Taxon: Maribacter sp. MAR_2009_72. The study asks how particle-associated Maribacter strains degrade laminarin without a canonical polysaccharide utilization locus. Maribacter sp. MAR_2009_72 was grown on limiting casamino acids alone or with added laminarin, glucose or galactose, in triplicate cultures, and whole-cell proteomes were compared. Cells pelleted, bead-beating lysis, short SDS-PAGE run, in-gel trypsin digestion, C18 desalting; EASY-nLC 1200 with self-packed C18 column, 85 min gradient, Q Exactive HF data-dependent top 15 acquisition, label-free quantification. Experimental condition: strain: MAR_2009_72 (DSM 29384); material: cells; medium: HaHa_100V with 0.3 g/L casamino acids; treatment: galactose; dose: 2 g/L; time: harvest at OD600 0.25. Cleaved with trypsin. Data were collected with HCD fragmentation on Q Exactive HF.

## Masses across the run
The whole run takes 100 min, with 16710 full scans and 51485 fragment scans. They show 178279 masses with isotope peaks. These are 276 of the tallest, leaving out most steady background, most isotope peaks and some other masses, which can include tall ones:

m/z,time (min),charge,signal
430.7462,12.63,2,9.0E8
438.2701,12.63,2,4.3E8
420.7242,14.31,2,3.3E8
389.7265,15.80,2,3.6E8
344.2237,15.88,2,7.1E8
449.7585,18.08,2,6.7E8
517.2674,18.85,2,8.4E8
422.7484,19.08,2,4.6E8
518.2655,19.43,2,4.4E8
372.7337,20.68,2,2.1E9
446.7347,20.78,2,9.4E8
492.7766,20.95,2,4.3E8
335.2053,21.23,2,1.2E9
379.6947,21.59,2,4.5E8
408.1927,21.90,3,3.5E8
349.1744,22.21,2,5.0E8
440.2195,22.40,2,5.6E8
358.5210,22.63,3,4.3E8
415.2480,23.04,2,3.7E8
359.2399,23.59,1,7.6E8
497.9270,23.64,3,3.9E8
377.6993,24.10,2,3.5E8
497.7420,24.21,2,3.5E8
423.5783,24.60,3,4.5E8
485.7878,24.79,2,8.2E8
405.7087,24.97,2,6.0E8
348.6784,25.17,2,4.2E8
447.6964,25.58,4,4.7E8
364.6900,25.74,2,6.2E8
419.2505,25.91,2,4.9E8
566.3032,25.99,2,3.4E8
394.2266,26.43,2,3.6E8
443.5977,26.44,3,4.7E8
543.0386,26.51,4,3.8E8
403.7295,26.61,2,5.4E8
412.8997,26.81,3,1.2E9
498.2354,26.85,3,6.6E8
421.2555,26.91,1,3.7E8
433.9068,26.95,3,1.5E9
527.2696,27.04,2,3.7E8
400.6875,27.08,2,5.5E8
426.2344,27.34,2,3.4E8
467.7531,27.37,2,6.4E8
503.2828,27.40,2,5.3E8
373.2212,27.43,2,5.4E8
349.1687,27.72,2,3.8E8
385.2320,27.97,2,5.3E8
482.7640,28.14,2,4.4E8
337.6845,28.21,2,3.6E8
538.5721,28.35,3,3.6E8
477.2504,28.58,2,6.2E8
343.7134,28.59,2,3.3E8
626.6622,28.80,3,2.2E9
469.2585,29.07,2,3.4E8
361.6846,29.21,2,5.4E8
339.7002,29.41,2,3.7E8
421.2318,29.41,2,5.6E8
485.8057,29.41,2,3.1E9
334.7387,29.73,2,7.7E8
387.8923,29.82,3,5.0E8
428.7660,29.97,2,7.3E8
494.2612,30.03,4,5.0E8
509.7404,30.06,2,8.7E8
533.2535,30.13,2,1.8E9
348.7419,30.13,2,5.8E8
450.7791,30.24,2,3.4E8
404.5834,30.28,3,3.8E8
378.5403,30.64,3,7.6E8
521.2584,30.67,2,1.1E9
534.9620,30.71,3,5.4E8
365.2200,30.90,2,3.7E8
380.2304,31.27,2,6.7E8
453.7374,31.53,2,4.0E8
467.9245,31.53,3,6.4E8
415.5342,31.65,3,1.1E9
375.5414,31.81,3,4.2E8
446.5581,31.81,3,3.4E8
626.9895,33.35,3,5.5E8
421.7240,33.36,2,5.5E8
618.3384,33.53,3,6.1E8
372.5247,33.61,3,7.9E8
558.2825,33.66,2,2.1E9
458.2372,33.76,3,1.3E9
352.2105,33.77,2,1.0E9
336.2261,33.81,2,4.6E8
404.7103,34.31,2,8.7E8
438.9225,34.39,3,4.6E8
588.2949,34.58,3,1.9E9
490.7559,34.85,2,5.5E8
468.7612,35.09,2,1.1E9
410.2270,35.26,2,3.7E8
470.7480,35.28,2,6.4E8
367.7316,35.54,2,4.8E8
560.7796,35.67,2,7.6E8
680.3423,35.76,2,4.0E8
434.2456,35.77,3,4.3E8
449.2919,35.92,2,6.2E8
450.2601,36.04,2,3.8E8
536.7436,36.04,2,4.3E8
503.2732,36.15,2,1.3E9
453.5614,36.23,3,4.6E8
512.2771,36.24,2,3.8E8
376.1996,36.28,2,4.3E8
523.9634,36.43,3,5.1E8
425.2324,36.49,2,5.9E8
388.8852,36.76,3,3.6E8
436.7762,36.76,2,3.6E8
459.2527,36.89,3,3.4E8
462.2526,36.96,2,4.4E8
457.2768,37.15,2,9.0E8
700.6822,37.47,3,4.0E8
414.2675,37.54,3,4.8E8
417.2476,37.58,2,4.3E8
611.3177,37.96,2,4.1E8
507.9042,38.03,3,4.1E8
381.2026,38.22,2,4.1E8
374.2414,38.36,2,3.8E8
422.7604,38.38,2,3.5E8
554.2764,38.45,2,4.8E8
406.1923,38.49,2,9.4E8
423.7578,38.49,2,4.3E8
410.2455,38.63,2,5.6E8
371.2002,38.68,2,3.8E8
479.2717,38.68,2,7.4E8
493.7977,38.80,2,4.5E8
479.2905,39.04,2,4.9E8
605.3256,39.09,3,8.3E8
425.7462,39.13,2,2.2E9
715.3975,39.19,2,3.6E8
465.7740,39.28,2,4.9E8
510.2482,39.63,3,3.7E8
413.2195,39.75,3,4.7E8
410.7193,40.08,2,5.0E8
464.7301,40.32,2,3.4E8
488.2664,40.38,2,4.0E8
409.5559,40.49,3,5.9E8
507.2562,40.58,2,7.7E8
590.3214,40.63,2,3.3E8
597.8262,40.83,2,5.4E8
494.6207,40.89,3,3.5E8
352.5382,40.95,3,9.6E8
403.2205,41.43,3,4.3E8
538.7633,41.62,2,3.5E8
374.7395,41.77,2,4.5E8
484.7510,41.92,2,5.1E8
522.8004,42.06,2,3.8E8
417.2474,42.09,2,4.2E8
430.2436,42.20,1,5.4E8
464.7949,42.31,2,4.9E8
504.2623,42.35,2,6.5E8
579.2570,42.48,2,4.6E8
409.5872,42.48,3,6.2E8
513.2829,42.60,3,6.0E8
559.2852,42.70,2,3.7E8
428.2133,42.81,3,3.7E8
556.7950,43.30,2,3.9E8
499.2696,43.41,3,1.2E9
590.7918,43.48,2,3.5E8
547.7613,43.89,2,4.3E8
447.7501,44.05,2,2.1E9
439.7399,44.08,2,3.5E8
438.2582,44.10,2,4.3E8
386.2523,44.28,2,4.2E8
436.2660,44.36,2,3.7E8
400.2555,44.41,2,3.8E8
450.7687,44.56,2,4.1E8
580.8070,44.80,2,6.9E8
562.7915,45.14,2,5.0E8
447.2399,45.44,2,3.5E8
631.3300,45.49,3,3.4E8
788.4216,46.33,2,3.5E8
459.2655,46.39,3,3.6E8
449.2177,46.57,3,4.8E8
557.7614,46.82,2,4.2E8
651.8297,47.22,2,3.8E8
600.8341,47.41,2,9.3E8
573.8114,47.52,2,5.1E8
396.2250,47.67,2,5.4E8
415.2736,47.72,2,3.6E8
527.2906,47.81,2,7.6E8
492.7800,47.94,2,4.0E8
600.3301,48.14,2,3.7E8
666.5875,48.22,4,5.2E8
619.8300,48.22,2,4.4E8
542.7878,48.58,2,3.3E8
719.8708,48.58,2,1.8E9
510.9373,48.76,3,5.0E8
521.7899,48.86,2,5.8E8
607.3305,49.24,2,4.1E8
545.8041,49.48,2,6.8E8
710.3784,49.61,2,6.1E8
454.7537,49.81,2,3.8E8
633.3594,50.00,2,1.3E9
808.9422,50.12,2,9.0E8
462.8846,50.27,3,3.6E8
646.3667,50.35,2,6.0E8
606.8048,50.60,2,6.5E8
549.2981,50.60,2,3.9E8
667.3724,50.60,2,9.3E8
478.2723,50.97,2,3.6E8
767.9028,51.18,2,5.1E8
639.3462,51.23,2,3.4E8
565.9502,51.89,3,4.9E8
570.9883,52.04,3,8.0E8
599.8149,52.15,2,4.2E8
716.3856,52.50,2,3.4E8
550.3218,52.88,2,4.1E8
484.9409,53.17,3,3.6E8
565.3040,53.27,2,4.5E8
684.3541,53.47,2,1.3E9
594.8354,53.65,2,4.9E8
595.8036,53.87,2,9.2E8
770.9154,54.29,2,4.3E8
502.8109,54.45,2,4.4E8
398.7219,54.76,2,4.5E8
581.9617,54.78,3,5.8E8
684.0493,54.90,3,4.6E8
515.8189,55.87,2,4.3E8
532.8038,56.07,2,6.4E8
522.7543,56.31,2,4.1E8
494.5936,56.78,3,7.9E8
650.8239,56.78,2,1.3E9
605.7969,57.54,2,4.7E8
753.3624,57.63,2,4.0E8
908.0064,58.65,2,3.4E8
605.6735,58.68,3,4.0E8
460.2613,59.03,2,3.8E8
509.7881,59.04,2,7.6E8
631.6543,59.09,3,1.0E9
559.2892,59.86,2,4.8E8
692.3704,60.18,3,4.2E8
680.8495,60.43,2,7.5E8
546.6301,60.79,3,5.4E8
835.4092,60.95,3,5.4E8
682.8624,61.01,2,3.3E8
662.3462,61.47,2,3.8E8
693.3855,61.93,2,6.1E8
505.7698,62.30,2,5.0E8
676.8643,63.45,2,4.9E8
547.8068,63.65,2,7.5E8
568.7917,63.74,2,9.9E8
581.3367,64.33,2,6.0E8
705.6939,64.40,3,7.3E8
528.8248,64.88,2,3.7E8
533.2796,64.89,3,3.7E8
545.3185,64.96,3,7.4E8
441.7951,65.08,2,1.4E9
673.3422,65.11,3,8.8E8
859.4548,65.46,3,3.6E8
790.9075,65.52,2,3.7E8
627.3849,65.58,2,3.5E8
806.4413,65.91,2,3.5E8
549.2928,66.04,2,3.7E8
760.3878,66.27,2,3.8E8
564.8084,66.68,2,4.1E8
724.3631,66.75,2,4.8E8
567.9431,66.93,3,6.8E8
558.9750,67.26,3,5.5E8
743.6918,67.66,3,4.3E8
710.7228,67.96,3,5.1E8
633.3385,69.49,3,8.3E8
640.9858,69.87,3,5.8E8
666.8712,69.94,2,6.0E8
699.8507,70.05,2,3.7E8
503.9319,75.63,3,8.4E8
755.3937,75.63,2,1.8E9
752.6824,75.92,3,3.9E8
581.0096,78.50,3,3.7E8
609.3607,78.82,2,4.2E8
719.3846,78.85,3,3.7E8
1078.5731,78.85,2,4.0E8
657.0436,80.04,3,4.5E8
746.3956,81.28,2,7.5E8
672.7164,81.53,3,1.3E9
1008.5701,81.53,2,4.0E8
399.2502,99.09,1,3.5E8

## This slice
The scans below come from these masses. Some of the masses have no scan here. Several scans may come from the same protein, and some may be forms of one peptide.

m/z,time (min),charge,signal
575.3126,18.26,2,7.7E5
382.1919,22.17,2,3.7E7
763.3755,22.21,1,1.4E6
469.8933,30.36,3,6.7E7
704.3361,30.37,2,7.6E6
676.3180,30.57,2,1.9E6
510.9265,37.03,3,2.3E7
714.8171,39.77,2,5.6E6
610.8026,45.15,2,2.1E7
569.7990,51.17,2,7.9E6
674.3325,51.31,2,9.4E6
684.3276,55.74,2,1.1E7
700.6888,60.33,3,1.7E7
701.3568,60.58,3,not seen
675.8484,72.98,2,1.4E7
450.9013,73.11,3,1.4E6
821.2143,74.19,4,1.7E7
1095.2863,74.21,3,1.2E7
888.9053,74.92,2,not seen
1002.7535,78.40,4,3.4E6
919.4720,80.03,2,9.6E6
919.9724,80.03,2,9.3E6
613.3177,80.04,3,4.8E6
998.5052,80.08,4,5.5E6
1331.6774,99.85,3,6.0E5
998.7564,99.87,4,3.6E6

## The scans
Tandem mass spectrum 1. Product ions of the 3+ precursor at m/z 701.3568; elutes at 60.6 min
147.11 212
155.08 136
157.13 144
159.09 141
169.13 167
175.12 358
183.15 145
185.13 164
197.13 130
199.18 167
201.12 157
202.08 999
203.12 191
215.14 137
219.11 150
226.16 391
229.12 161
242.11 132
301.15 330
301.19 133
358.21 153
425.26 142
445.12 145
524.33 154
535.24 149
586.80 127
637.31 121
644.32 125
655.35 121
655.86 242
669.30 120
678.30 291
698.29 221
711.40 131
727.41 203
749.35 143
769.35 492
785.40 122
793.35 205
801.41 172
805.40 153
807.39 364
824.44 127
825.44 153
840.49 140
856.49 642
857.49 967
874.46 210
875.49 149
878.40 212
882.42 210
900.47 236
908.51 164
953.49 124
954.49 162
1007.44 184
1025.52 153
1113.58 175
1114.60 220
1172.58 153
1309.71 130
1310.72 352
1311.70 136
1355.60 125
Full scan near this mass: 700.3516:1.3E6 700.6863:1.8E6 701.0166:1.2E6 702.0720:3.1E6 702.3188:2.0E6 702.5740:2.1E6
Ranking: {"SNVMVDGSPVNVVYEFSKK isolated at M+3": "more likely than not, 80%"}
Marked peaks: 202.08 b2, 1310.72 y11 iso1, 301.15 b3, 900.47 y7, 147.11 y1, 1113.58 y9, 801.41 y6, 825.44 y15-H2O++, 1309.71 y11, 655.35 y11++

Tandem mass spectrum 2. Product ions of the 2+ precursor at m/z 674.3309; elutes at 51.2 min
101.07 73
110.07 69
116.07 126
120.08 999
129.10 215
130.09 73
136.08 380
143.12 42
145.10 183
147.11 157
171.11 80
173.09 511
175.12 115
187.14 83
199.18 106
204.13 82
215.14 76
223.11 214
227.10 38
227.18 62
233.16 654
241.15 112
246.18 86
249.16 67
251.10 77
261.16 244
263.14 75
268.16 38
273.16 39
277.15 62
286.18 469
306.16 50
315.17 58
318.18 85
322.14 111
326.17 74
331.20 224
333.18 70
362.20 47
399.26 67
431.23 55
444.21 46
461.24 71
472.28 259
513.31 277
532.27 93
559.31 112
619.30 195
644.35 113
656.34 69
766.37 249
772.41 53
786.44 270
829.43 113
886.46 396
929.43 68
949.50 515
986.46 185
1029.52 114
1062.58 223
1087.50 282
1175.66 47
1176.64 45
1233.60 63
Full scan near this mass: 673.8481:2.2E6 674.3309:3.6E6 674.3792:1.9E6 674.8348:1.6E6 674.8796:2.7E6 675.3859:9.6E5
Ranking: {"FLTGYFSAQEGK": "almost certain, 99%"}
Marked peaks: 120.08 imm. F, 233.16 a2, 136.08 imm. Y, 1087.50 y10, 766.37 y7, 261.16 b2, 129.10 y1-H2O, 619.30 y6, 986.46 y9, 147.11 y1, 322.14 internal-TGY, 532.27 y5, 204.13 y2, 130.09 y1-NH3, 101.07 imm. Q, 461.24 y4, 333.18 y3, 929.43 y8, 315.17 y3-H2O, 362.20 b3, 444.21 y4-NH3
Looks chimeric with: TALLYLNSPEVK, 2+, precursor 674.38. Ions: 173.09 b2, 246.18 y2, 286.18 b3, 399.26 b4, 472.28 y4, 559.31 y5, 786.44 y7, 949.50 y8, 1062.58 y9

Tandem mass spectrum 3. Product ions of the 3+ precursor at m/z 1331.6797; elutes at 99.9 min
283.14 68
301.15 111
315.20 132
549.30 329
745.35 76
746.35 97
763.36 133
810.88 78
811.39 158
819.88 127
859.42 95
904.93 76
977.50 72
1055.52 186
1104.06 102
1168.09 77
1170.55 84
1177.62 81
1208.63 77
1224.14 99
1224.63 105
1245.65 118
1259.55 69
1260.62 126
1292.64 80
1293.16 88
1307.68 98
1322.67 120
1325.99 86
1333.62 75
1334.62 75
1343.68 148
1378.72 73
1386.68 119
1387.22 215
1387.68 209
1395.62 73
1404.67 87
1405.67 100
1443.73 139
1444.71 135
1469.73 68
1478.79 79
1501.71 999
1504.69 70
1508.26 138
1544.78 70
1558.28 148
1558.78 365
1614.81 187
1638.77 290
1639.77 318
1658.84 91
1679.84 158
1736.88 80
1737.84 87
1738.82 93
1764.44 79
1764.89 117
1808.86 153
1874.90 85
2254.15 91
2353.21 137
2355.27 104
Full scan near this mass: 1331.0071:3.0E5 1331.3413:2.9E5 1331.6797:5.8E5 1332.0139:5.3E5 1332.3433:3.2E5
Ranking: {"VNSYGLEITELSTHLQGQLVAVHPAYDLMFDSFAPK isolated at M+2": "more likely than not, 70%", "VNSYGLEITELSTHLQGQ[Deamidated]LVAVHPAYDLMFDSFAPK isolated at M+1": "less likely, 20%", "VNSYGLEITELSTHLQ[Deamidated]GQLVAVHPAYDLMFDSFAPK isolated at M+1": "less likely, 5%"}
Marked peaks, taking the likeliest candidate: 1501.71 y13, 1558.78 y28++ iso1, 549.30 y5, 1639.77 y14 iso1, 1638.77 y14, 1614.81 y29++, 1055.52 y9, 811.39 y7, 1808.86 y16, 1558.28 y28++, 2353.21 b22, 763.36 b7, 315.20 y3, 819.88 y14++, 1386.68 y25++, 1245.65 b23++, 301.15 b3, 1405.67 y12 iso1, 1224.14 y22++, 746.35 b7-NH3, 859.42 b8-NH3, 2254.15 b21, 1404.67 y12, 1737.84 y15, 1170.55 y10, 1292.64 y23++, 810.88 y14-H2O++, 904.93 y16++, 745.35 b7-H2O, 1334.62 y11 iso1, 1333.62 y11, 977.50 b9, 1544.78 b14, 283.14 b3-H2O

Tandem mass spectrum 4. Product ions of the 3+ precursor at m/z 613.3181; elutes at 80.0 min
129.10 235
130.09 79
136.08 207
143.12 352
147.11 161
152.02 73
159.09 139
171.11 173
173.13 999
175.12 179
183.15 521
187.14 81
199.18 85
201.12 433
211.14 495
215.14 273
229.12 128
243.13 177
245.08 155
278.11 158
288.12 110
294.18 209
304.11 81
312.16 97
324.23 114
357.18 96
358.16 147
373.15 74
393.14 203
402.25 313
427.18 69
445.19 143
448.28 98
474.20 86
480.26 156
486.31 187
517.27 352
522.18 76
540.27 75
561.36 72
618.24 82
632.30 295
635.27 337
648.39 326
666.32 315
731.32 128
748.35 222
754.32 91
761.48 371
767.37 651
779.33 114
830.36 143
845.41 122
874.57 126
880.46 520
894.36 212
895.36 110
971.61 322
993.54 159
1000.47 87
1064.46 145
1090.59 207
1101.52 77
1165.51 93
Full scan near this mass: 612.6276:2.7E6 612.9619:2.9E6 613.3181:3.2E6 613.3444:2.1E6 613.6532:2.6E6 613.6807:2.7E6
Ranking: {"IENYDIPLITGEWFK": "almost certain, 99%"}
Marked peaks: 767.37 y6, 880.46 y7, 635.27 b5, 666.32 y5, 215.14 a2, 129.10 y1-H2O, 748.35 b6, 294.18 y2, 136.08 imm. Y, 1090.59 y9, 393.14 internal-NYD, 243.13 b2, 147.11 y1, 993.54 y8, 480.26 y3, 159.09 imm. W, 731.32 b6-NH3, 845.41 b7, 324.23 internal-IPL, 288.12 internal-TGE, 357.18 b3, 474.20 internal-TGEW, 618.24 b5-NH3, 130.09 y1-NH3, 522.18 internal-ENYD, 373.15 internal-GEW

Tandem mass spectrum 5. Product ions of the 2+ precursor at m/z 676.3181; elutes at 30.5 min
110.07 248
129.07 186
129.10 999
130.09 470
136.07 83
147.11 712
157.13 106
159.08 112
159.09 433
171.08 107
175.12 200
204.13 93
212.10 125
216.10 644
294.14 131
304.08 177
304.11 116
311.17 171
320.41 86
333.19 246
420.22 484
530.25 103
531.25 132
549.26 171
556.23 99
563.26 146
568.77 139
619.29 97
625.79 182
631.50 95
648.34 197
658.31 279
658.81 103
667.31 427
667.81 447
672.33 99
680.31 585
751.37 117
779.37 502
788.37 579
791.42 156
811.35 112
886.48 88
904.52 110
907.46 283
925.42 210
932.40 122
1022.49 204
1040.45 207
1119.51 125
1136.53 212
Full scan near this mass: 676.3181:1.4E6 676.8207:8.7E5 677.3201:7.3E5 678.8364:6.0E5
Ranking: {"TNNDKVMESWK": "almost certain, 99%"}
Marked peaks: 129.10 y1-H2O, 147.11 y1, 216.10 b2, 680.31 y5, 779.37 y6, 420.22 y3, 130.09 y1-NH3, 667.81 parent-NH3++, 159.09 imm. W, 667.31 parent-H2O++, 907.46 y7, 333.19 y2, 1136.53 y9, 1022.49 y8, 625.79 y10++, 549.26 y4, 568.77 y9++, 531.25 y4-H2O, 1119.51 y9-NH3, 932.40 b8, 556.23 b5-NH3, 672.33 b6

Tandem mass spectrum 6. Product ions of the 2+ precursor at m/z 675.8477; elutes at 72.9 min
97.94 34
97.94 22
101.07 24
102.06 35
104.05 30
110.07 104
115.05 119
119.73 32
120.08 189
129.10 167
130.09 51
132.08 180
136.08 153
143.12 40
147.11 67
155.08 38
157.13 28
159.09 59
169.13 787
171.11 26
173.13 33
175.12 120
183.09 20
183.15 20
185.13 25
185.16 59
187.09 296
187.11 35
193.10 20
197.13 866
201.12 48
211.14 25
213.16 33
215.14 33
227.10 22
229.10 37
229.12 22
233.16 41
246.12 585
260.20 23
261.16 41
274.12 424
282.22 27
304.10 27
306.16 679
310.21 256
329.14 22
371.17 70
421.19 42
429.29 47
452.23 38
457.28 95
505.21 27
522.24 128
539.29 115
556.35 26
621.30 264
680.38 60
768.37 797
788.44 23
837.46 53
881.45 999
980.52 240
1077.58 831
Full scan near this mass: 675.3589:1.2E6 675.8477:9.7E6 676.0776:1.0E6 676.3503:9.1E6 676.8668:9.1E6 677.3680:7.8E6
Ranking: {"SWPVIFVTDMR": "almost certain, 99%"}
Marked peaks: 881.45 y7, 197.13 internal-PV, 1077.58 y9, 768.37 y6, 169.13 internal-PV-CO, 306.16 y2, 246.12 a2, 274.12 b2, 621.30 y5, 310.21 internal-PVI, 980.52 y8, 120.08 imm. F, 522.24 y4, 175.12 y1, 539.29 y9++, 457.28 internal-PVIF, 371.17 b3, 185.16 internal-VI-CO, 159.09 imm. W, 201.12 internal-VT, 421.19 y3, 261.16 internal-IF, 233.16 internal-IF-CO, 452.23 b4-H2O, 213.16 internal-VI, 173.13 internal-VT-CO, 104.05 imm. M, 505.21 y4-NH3, 556.35 internal-PVIFV

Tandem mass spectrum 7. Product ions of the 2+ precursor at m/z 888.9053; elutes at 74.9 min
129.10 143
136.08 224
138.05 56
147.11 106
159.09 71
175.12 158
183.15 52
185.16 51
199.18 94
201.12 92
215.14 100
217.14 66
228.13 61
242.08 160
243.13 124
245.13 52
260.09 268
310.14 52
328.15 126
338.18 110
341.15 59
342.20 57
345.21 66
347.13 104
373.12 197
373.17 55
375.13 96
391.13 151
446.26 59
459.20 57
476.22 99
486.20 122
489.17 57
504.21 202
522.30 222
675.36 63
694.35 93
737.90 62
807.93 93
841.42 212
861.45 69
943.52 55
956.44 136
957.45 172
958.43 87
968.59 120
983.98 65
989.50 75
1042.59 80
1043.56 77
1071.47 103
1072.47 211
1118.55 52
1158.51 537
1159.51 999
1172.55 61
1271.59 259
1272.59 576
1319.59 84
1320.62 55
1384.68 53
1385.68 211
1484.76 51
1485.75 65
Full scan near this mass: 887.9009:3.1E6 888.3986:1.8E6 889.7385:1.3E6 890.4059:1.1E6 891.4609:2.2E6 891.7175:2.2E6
Ranking: {"DGSMLISDDFGDAIYR isolated at M+2": "almost certain, 99%"}
Marked peaks: 1159.51 y10 iso1, 1272.59 y11 iso1, 1158.51 y10, 260.09 b3, 1271.59 y11, 136.08 imm. Y, 522.30 y4, 841.42 y7, 1072.47 y9 iso1, 1385.68 y12 iso1, 504.21 b5, 373.12 b4-H2O, 957.45 y8 iso1, 242.08 b3-H2O, 175.12 y1, 391.13 b4, 956.44 y8, 486.20 b5-H2O, 338.18 y2, 1071.47 y9, 476.22 a5, 694.35 y6, 1384.68 y12

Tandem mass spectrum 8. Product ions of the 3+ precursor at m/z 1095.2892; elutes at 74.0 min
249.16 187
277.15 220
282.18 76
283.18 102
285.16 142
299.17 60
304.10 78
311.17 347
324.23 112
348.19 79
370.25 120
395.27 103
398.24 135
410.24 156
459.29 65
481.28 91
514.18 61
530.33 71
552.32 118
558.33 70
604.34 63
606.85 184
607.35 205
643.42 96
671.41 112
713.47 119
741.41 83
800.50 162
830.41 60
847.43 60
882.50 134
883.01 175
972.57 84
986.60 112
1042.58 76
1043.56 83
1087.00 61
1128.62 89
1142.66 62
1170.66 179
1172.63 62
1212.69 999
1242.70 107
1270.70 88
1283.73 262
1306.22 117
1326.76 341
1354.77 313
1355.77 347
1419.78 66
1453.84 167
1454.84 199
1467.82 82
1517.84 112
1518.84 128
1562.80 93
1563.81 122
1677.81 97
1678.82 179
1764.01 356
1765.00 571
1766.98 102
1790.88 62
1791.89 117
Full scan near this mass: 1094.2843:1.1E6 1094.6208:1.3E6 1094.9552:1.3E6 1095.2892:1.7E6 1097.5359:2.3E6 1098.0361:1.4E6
Ranking: {"YLAPLLAGNLTAGYVPN[Deamidated]VVAAPESVSPLTVKR isolated at M+2": "more likely than not, 80%", "YLAPLLAGN[Deamidated]LTAGYVPNVVAAPESVSPLTVKR isolated at M+2": "less likely, 5%"}
Marked peaks, taking the likeliest candidate: 1212.69 y11, 1765.00 y17, 1355.77 y13 iso1, 1354.77 y13, 1283.73 y12, 277.15 b2, 607.35 y11++ iso1, 1454.84 y14 iso1, 249.16 a2, 606.85 y11++, 883.01 y17++, 1453.84 y14, 800.50 y7, 285.16 internal-GNL, 1518.84 b15 iso1, 713.47 y6, 1306.22 y26++, 671.41 b6, 324.23 internal-PLL, 1517.84 b15, 986.60 y9, 395.27 internal-LAPL, 643.42 a6, 1128.62 y22++, 1270.70 y25++, 1467.82 y29++, 348.19 b3, 282.18 internal-LAP, 1042.58 y20++, 530.33 a5, 558.33 b5

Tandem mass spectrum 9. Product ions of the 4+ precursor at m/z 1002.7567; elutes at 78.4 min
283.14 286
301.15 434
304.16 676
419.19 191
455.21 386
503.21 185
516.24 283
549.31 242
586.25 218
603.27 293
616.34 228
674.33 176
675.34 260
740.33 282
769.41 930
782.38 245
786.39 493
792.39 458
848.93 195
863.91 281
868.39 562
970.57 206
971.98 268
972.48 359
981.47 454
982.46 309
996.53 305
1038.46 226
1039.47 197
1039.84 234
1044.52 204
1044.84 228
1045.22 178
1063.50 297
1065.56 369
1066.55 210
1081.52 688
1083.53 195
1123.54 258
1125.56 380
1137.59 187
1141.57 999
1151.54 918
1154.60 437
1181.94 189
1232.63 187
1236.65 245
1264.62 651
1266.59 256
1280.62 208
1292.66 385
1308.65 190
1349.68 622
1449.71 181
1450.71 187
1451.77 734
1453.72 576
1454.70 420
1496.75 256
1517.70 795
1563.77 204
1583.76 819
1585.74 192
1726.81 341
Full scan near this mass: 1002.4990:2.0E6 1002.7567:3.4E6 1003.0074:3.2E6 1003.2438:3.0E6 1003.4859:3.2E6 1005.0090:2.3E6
Ranking: {"VNSYGLEITELSTHLQGQLVAVHPAYDLM[Oxidation]FDSFAPK isolated at M+1": "about even, 45%"}
Marked peaks: 1517.70 y13, 301.15 b3, 283.14 b3-H2O, 1236.65 b23-H2O++, 549.31 y5, 1044.52 y28+++, 1181.94 y32+++

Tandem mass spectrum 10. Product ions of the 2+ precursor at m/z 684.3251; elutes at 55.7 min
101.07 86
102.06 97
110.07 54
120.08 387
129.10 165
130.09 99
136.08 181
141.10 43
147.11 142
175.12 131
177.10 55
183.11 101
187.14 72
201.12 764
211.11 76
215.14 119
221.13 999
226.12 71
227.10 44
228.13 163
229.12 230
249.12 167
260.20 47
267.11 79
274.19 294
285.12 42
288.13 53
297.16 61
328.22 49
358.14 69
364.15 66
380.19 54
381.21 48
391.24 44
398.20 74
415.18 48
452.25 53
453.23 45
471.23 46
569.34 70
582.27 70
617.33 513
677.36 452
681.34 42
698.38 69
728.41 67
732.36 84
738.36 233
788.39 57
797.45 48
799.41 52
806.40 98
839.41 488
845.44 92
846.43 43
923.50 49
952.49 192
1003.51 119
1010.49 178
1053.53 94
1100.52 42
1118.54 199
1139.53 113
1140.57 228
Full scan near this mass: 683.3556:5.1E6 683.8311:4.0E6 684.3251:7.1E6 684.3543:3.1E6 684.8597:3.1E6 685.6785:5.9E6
Ranking: {"DIEGFEPQASFK": "almost certain, 99%"}
Marked peaks: 201.12 a2, 677.36 y6, 120.08 imm. F, 229.12 b2, 1010.49 y9, 129.10 y1-H2O, 147.11 y1, 1139.53 y10, 130.09 y1-NH3, 806.40 y7, 102.06 imm. E, 101.07 imm. Q, 211.11 b2-H2O, 297.16 internal-PQA, 788.39 y7-H2O, 452.25 y4, 415.18 b4, 381.21 y3

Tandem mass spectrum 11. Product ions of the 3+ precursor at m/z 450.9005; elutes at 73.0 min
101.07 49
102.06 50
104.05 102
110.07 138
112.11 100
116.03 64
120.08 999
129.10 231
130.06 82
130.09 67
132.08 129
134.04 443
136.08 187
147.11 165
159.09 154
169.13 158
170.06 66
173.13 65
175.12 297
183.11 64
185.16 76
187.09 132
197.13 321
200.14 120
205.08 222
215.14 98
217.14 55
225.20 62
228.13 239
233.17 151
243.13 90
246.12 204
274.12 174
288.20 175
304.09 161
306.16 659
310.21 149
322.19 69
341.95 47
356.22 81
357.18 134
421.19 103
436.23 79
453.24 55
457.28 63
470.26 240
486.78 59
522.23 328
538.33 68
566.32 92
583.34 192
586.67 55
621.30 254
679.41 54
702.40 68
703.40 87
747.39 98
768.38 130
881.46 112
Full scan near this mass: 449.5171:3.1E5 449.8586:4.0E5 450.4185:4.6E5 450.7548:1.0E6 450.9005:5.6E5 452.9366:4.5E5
Same neutral mass as scan 6, at another charge and at about the same time. Recurring here: that scan's b2, y1, y2, y3, y4, y5, y6 and y7.
Ranking: {"SWPVIFVTDMR": "almost certain, 99%"}
Marked peaks: 120.08 imm. F, 306.16 y2, 522.23 y4, 175.12 y1, 621.30 y5, 246.12 a2, 274.12 b2, 159.09 imm. W, 310.21 internal-PVI, 768.38 y6, 881.46 y7, 421.19 y3, 104.05 imm. M, 457.28 internal-PVIF

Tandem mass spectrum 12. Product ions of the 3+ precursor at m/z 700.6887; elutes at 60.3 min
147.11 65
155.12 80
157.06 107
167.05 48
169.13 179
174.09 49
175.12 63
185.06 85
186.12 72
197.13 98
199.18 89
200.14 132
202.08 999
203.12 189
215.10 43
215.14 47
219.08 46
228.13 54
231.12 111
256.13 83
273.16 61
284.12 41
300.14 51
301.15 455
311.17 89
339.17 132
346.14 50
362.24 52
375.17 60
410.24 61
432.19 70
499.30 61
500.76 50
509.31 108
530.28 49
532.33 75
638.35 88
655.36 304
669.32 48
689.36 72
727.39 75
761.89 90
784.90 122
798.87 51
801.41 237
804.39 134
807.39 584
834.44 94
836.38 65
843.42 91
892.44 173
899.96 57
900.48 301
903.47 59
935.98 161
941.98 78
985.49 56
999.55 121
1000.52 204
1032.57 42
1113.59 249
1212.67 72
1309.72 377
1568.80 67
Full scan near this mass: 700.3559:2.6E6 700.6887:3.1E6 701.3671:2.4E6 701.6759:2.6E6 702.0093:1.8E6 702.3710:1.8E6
Ranking: {"SNVMVDGSPVNVVYEFSKK isolated at M+1": "almost certain, 99%"}
Marked peaks: 202.08 b2, 301.15 b3, 1309.72 y11, 655.36 y11++, 900.48 y7, 1113.59 y9, 801.41 y6, 203.12 internal-VM-CO, 169.13 internal-PV-CO, 784.90 y14++, 999.55 y8, 231.12 internal-VM, 509.31 y4, 197.13 internal-PV, 834.44 y15++, 311.17 internal-PVN, 638.35 y5, 185.06 b2-NH3, 727.39 y13++, 1212.67 y10, 432.19 b4, 1568.80 y14, 147.11 y1, 273.16 a3, 410.24 internal-PVNV, 899.96 y16++, 362.24 y3, 346.14 internal-MVD, 174.09 a2, 215.10 internal-VD, 284.12 b3-NH3

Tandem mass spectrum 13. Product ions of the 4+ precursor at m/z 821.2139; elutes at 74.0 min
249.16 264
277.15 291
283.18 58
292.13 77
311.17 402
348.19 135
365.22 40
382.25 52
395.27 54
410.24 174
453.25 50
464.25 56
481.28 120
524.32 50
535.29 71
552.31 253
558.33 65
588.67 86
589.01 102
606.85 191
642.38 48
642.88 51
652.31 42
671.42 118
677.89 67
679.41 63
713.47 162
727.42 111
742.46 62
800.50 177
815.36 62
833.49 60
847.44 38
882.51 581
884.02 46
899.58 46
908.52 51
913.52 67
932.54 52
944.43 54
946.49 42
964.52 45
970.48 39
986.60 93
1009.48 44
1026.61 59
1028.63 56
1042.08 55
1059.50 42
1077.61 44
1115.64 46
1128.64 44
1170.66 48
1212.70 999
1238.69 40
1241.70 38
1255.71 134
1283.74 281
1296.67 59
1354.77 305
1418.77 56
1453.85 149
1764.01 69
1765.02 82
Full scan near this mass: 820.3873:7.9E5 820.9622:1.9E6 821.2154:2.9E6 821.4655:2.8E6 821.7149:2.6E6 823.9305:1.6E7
Ranking: {"YLAPLLAGNLTAGYVPNVVAAPESVSPLTVKR isolated at M+1": "almost certain, 99%"}
Marked peaks: 1212.70 y11, 882.51 y17++, 311.17 internal-VPN, 1354.77 y13, 277.15 b2, 1283.74 y12, 249.16 a2, 552.31 internal-PNVVAA, 606.85 y11++, 800.50 y7, 410.24 internal-VPNV, 713.47 y6, 1453.85 y14, 348.19 b3, 1255.71 b13, 481.28 internal-PNVVA, 671.42 b6, 727.42 y14++, 589.01 y17+++ iso1, 986.60 y9, 588.67 y17+++, 1765.02 y17 iso1, 292.13 internal-AGY, 1764.01 y17, 677.89 y13++, 913.52 b9, 558.33 b5, 742.46 b7, 1026.61 b10, 1418.77 b14, 1042.08 y20++, 395.27 internal-LAPL, 908.52 y27+++, 642.88 y12++ iso1, 642.38 y12++, 899.58 y8, 1115.64 y10, 1077.61 y21++, 1238.69 b13-NH3, 1241.70 y24++

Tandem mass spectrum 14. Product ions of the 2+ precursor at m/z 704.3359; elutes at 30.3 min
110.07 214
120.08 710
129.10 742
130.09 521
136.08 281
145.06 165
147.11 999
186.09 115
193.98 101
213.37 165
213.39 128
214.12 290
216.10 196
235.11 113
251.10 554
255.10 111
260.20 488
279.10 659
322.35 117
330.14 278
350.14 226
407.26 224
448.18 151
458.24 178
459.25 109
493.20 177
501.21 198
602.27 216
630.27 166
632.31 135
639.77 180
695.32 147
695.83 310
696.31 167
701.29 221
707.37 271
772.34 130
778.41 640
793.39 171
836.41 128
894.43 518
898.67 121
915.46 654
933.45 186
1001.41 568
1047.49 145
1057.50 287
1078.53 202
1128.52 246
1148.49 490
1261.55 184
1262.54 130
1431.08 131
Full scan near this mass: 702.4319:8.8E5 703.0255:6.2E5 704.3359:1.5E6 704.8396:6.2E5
Ranking: {"SGANYHAANDFIK": "almost certain, 99%"}
Marked peaks: 147.11 y1, 129.10 y1-H2O, 120.08 imm. F, 915.46 y8, 778.41 y7, 1001.41 b10, 130.09 y1-NH3, 1148.49 b11, 260.20 y2, 695.83 parent-NH3++, 136.08 imm. Y, 330.14 b4, 707.37 y6, 407.26 y3, 701.29 b7, 602.27 a6, 110.07 imm. H, 1078.53 y9, 501.21 b10++, 216.10 b3, 1261.55 b12, 458.24 y8++, 493.20 b5, 630.27 b6, 145.06 b2, 448.18 internal-ANDF, 695.32 parent-H2O++, 632.31 y11++, 772.34 b8, 186.09 internal-AN

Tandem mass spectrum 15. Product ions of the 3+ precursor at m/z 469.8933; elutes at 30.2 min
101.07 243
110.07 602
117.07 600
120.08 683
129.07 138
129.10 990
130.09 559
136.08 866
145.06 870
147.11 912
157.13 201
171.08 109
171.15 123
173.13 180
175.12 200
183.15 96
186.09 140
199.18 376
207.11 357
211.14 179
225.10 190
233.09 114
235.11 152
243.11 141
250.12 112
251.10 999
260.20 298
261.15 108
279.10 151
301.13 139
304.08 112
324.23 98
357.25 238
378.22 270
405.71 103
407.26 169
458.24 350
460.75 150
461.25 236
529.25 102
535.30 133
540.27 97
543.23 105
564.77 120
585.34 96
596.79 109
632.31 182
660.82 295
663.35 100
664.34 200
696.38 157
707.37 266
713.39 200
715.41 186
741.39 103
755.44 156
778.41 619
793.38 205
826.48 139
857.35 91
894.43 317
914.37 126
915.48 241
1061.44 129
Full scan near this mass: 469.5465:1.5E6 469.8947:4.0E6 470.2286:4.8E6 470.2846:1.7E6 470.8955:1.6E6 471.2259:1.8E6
The same neutral mass as scan 14, in a different charge state and at about the same time. Recurring here: scan 14's y1, y2, y3, y6, y7, y8, y8++ and y11++.
Ranking: {"SGANYHAANDFIK": "almost certain, 99%"}
Marked peaks: 129.10 y1-H2O, 147.11 y1, 145.06 b2, 136.08 imm. Y, 120.08 imm. F, 778.41 y7, 110.07 imm. H, 117.07 a2, 130.09 y1-NH3, 458.24 y8++, 260.20 y2, 660.82 y12++, 707.37 y6, 101.07 internal-GA-CO, 915.48 y8, 632.31 y11++, 407.26 y3, 243.11 internal-GAN, 186.09 internal-AN, 301.13 internal-YH, 129.07 internal-GA, 596.79 y10++

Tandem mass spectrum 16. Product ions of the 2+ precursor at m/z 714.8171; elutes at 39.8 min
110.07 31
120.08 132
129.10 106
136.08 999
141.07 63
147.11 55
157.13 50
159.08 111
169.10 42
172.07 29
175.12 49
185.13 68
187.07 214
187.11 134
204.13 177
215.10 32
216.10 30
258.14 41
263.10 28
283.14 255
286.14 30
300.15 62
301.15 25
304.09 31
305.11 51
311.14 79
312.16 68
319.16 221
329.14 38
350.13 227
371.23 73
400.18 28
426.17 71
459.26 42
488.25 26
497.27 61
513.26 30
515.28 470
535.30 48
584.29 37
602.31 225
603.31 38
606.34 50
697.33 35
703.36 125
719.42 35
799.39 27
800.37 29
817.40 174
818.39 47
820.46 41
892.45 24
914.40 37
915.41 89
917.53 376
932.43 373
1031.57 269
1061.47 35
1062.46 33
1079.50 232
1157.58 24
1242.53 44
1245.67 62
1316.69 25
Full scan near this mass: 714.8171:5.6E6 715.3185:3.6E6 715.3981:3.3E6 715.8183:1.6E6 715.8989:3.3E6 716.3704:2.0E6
Ranking: {"GEYFDNTSPVDGK": "almost certain, 99%"}
Marked peaks: 136.08 imm. Y, 515.28 y5, 932.43 y9, 283.14 internal-YF-CO, 1079.50 y10, 350.13 b3, 602.31 y6, 319.16 y3, 187.07 b2, 204.13 y2, 817.40 y8, 187.11 y2-NH3, 120.08 imm. F, 703.36 y7, 159.08 a2, 129.10 y1-H2O, 915.41 y9-NH3, 311.14 internal-YF, 426.17 internal-YFD, 312.16 internal-PVD, 497.27 y5-H2O, 147.11 y1, 215.10 internal-VD, 216.10 internal-NT, 286.14 internal-TSP, 263.10 internal-FD, 400.18 internal-NTSP, 799.39 y8-H2O, 301.15 y3-H2O

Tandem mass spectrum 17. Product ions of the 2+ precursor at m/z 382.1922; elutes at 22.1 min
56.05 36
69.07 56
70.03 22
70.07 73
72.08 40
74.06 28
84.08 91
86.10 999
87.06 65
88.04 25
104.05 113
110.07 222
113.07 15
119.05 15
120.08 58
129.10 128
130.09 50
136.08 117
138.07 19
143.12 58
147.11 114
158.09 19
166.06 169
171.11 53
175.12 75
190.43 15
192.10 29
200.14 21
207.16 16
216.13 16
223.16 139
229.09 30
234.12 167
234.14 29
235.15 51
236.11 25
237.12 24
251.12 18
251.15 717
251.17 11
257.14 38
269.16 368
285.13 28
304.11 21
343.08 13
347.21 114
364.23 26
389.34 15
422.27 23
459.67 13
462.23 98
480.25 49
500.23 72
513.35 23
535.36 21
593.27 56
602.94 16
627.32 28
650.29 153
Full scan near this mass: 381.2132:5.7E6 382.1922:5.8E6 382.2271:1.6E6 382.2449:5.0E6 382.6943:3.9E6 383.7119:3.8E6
Ranking: {"IGMDTAR": "highly likely, 95%"}
Marked peaks: 86.10 imm. L/I, 650.29 y6, 347.21 y3, 104.05 imm. M, 462.23 y4, 175.12 y1, 143.12 a2, 593.27 y5, 171.11 b2, 74.06 imm. T, 88.04 imm. D, 158.09 y1-NH3

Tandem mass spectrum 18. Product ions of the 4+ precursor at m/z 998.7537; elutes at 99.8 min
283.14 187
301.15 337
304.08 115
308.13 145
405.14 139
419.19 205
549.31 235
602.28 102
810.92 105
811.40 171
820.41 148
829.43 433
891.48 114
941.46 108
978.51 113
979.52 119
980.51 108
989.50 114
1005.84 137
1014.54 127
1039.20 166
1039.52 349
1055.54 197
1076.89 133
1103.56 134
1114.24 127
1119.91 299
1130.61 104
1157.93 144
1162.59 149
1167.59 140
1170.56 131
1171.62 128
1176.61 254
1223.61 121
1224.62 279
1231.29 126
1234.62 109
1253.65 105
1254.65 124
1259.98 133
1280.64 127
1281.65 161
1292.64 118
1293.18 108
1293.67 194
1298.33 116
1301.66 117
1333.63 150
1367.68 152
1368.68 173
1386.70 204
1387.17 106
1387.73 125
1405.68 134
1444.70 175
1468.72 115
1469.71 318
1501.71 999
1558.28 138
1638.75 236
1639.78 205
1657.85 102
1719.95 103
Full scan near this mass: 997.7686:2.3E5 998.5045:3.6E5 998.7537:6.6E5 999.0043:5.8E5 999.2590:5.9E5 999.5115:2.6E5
Ranking: {"VNSYGLEITELSTHLQGQLVAVHPAYDLMFDSFAPK isolated at M+1": "highly likely, 90%"}
Marked peaks: 1501.71 y13, 829.43 b15++, 301.15 b3, 1119.91 y30+++, 1176.61 y32+++, 1638.75 y14, 549.31 y5, 1386.70 y25++, 1055.54 y9, 283.14 b3-H2O, 811.40 y7, 1039.20 y28+++, 1333.63 y11, 820.41 b15-H2O++, 308.13 internal-SYG, 1167.59 y21++, 1558.28 y28++, 1103.56 y20++, 1259.98 y34+++, 1076.89 y29+++, 1170.56 y10, 979.52 b27+++, 1292.64 y23++, 1468.72 b27++, 1657.85 b15

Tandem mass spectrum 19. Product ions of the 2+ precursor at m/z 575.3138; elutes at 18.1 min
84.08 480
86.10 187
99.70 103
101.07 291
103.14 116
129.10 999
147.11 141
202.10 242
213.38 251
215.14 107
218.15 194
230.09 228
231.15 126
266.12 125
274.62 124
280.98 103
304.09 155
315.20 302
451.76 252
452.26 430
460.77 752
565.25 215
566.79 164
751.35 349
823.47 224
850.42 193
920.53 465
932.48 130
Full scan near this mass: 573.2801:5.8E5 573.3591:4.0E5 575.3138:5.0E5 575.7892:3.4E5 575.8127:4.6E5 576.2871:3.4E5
Ranking: not identified

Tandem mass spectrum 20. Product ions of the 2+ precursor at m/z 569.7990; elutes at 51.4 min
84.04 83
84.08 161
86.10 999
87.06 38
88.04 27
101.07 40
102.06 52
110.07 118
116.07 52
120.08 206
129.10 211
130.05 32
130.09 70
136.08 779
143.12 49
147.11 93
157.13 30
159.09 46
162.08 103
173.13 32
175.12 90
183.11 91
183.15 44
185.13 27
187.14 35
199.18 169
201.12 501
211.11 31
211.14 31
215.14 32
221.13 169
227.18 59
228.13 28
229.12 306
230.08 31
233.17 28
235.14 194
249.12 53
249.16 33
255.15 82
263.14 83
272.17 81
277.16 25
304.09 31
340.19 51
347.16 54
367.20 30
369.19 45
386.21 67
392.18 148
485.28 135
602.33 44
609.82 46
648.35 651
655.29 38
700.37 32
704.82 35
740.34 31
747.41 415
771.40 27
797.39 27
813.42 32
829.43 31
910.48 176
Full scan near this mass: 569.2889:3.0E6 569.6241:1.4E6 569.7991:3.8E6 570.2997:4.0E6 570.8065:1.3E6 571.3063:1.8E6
Ranking: {"DLYVYVNPR": "almost certain, 99%"}
Marked peaks: 86.10 imm. L/I, 136.08 imm. Y, 648.35 y5, 201.12 a2, 747.41 y6, 229.12 b2, 235.14 internal-YV-CO, 910.48 y7, 392.18 b3, 485.28 y4, 175.12 y1, 263.14 internal-YV, 255.15 y2-NH3, 272.17 y2, 386.21 y3, 369.19 y3-NH3, 87.06 imm. N, 249.16 internal-LY-CO, 211.11 b2-H2O, 88.04 a1, 277.16 internal-LY

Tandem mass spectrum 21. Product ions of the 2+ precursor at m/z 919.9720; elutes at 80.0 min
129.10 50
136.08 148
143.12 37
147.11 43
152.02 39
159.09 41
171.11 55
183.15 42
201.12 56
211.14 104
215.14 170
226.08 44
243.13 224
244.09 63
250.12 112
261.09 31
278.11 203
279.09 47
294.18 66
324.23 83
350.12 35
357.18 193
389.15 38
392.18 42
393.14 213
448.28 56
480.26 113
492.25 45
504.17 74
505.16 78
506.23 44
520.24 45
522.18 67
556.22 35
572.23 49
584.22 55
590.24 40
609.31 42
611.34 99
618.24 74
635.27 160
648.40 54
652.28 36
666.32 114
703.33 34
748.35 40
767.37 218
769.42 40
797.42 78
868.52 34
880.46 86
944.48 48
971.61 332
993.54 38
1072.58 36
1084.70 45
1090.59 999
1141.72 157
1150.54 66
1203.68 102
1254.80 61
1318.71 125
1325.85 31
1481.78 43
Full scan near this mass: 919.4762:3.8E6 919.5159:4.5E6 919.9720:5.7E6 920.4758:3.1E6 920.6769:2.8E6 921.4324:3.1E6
Ranking: {"IENYDIPLITGEWFK isolated at M+1": "almost certain, 99%"}
Marked peaks: 1090.59 y9, 243.13 b2, 767.37 y6, 393.14 internal-NYD, 278.11 internal-NY, 357.18 b3, 215.14 a2, 635.27 b5, 136.08 imm. Y, 1318.71 y11, 666.32 y5, 480.26 y3, 250.12 internal-NY-CO, 211.14 internal-IP, 1203.68 y10, 611.34 internal-PLITGE, 880.46 y7, 324.23 internal-IPL, 618.24 b5-NH3, 522.18 internal-ENYD, 294.18 y2, 244.09 internal-EN, 129.10 y1-H2O, 492.25 a4, 520.24 b4, 226.08 internal-EN-H2O, 506.23 internal-NYDI, 147.11 y1, 1481.78 y12, 183.15 internal-IP-CO, 392.18 internal-YDI, 609.31 y4, 159.09 imm. W, 748.35 b6, 993.54 y8, 1072.58 y9-H2O

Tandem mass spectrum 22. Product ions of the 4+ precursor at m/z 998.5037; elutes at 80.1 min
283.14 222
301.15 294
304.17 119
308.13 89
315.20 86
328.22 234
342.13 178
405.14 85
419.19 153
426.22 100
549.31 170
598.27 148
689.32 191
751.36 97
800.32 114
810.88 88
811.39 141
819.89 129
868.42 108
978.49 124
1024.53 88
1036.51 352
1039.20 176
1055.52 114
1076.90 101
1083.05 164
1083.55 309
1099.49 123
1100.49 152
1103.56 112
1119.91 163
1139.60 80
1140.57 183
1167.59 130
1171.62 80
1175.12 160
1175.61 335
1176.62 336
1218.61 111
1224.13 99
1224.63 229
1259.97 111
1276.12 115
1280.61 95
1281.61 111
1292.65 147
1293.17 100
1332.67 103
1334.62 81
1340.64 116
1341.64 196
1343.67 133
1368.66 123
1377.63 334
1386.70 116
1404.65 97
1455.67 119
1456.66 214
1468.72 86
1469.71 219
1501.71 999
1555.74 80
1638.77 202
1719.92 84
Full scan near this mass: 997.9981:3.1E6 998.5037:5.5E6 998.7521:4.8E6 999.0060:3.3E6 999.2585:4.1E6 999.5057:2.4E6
Ranking: {"VNSYGLEITELSTHLQGQLVAVHPAYDLMFDSFAPK": "almost certain, 99%"}
Marked peaks: 1501.71 y13, 1176.62 y32+++, 1083.55 b20-NH3++, 301.15 b3, 1224.63 y22++ iso1, 283.14 b3-H2O, 1638.77 y14, 1039.20 y28+++, 549.31 y5, 1119.91 y30+++, 1292.65 y23++, 811.39 y7, 1167.59 y21++, 819.89 y14++, 1386.70 y25++, 1055.52 y9, 1103.56 y20++, 1259.97 y34+++, 1076.90 y29+++, 1224.13 y22++, 751.36 y13++, 1404.65 y12, 308.13 internal-SYG, 810.88 y14-H2O++, 315.20 y3

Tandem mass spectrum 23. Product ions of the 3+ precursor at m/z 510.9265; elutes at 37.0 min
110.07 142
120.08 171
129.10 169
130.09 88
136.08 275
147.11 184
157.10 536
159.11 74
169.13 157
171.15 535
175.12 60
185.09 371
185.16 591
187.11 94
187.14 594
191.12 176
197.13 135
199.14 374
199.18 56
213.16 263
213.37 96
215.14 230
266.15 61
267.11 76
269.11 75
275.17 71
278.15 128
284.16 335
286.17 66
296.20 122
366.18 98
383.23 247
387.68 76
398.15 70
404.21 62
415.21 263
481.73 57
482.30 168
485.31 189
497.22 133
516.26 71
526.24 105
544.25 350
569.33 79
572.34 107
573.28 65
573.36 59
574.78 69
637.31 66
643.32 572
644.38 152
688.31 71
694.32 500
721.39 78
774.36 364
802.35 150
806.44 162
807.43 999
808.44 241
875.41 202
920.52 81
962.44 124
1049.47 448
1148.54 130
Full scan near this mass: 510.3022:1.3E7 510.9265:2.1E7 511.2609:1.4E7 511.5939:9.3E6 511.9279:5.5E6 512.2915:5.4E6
Ranking: {"SPVVVSSTMVEHMK": "almost certain, 99%"}
Marked peaks: 643.32 y5, 157.10 a2, 1049.47 y9, 185.09 b2, 774.36 y6, 544.25 y4, 284.16 b3, 415.21 y3, 383.23 b4, 875.41 y7, 147.11 y1, 129.10 y1-H2O, 482.30 b5, 110.07 imm. H, 497.22 internal-MVEH, 1148.54 y10, 278.15 y2, 962.44 y8, 296.20 internal-PVV, 526.24 y4-H2O, 366.18 internal-VEH, 130.09 y1-NH3, 569.33 b6, 387.68 y6++, 398.15 internal-EHM, 574.78 y10++, 286.17 internal-VVS, 266.15 b3-H2O, 481.73 y8++

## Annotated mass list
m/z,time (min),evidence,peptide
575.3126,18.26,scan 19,unknown
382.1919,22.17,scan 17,IGMDTAR
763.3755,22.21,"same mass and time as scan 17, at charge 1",IGMDTAR
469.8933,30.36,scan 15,SGANYHAANDFIK
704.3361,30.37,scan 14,SGANYHAANDFIK
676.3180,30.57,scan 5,TNNDKVMESWK
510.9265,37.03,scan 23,SPVVVSSTMVEHMK
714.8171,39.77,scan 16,GEYFDNTSPVDGK
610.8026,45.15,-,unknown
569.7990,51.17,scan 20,DLYVYVNPR
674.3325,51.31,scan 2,FLTGYFSAQEGK
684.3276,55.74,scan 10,DIEGFEPQASFK
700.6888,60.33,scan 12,SNVMVDGSPVNVVYEFSKK isolated at M+1
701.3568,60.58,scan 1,SNVMVDGSPVNVVYEFSKK isolated at M+3 (uncertain)
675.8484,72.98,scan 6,SWPVIFVTDMR
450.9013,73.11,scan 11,SWPVIFVTDMR
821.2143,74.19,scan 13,YLAPLLAGNLTAGYVPNVVAAPESVSPLTVKR isolated at M+1
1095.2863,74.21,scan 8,YLAPLLAGNLTAGYVPN[Deamidated]VVAAPESVSPLTVKR isolated at M+2 (uncertain)
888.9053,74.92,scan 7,DGSMLISDDFGDAIYR isolated at M+2
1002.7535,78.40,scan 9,VNSYGLEITELSTHLQGQLVAVHPAYDLM[Oxidation]FDSFAPK isolated at M+1 (only a guess)
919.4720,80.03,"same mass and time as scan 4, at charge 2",IENYDIPLITGEWFK
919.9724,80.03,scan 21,IENYDIPLITGEWFK isolated at M+1
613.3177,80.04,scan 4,IENYDIPLITGEWFK
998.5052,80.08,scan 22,VNSYGLEITELSTHLQGQLVAVHPAYDLMFDSFAPK
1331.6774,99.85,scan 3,VNSYGLEITELSTHLQGQLVAVHPAYDLMFDSFAPK isolated at M+2 (uncertain)
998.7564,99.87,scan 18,VNSYGLEITELSTHLQGQLVAVHPAYDLMFDSFAPK isolated at M+1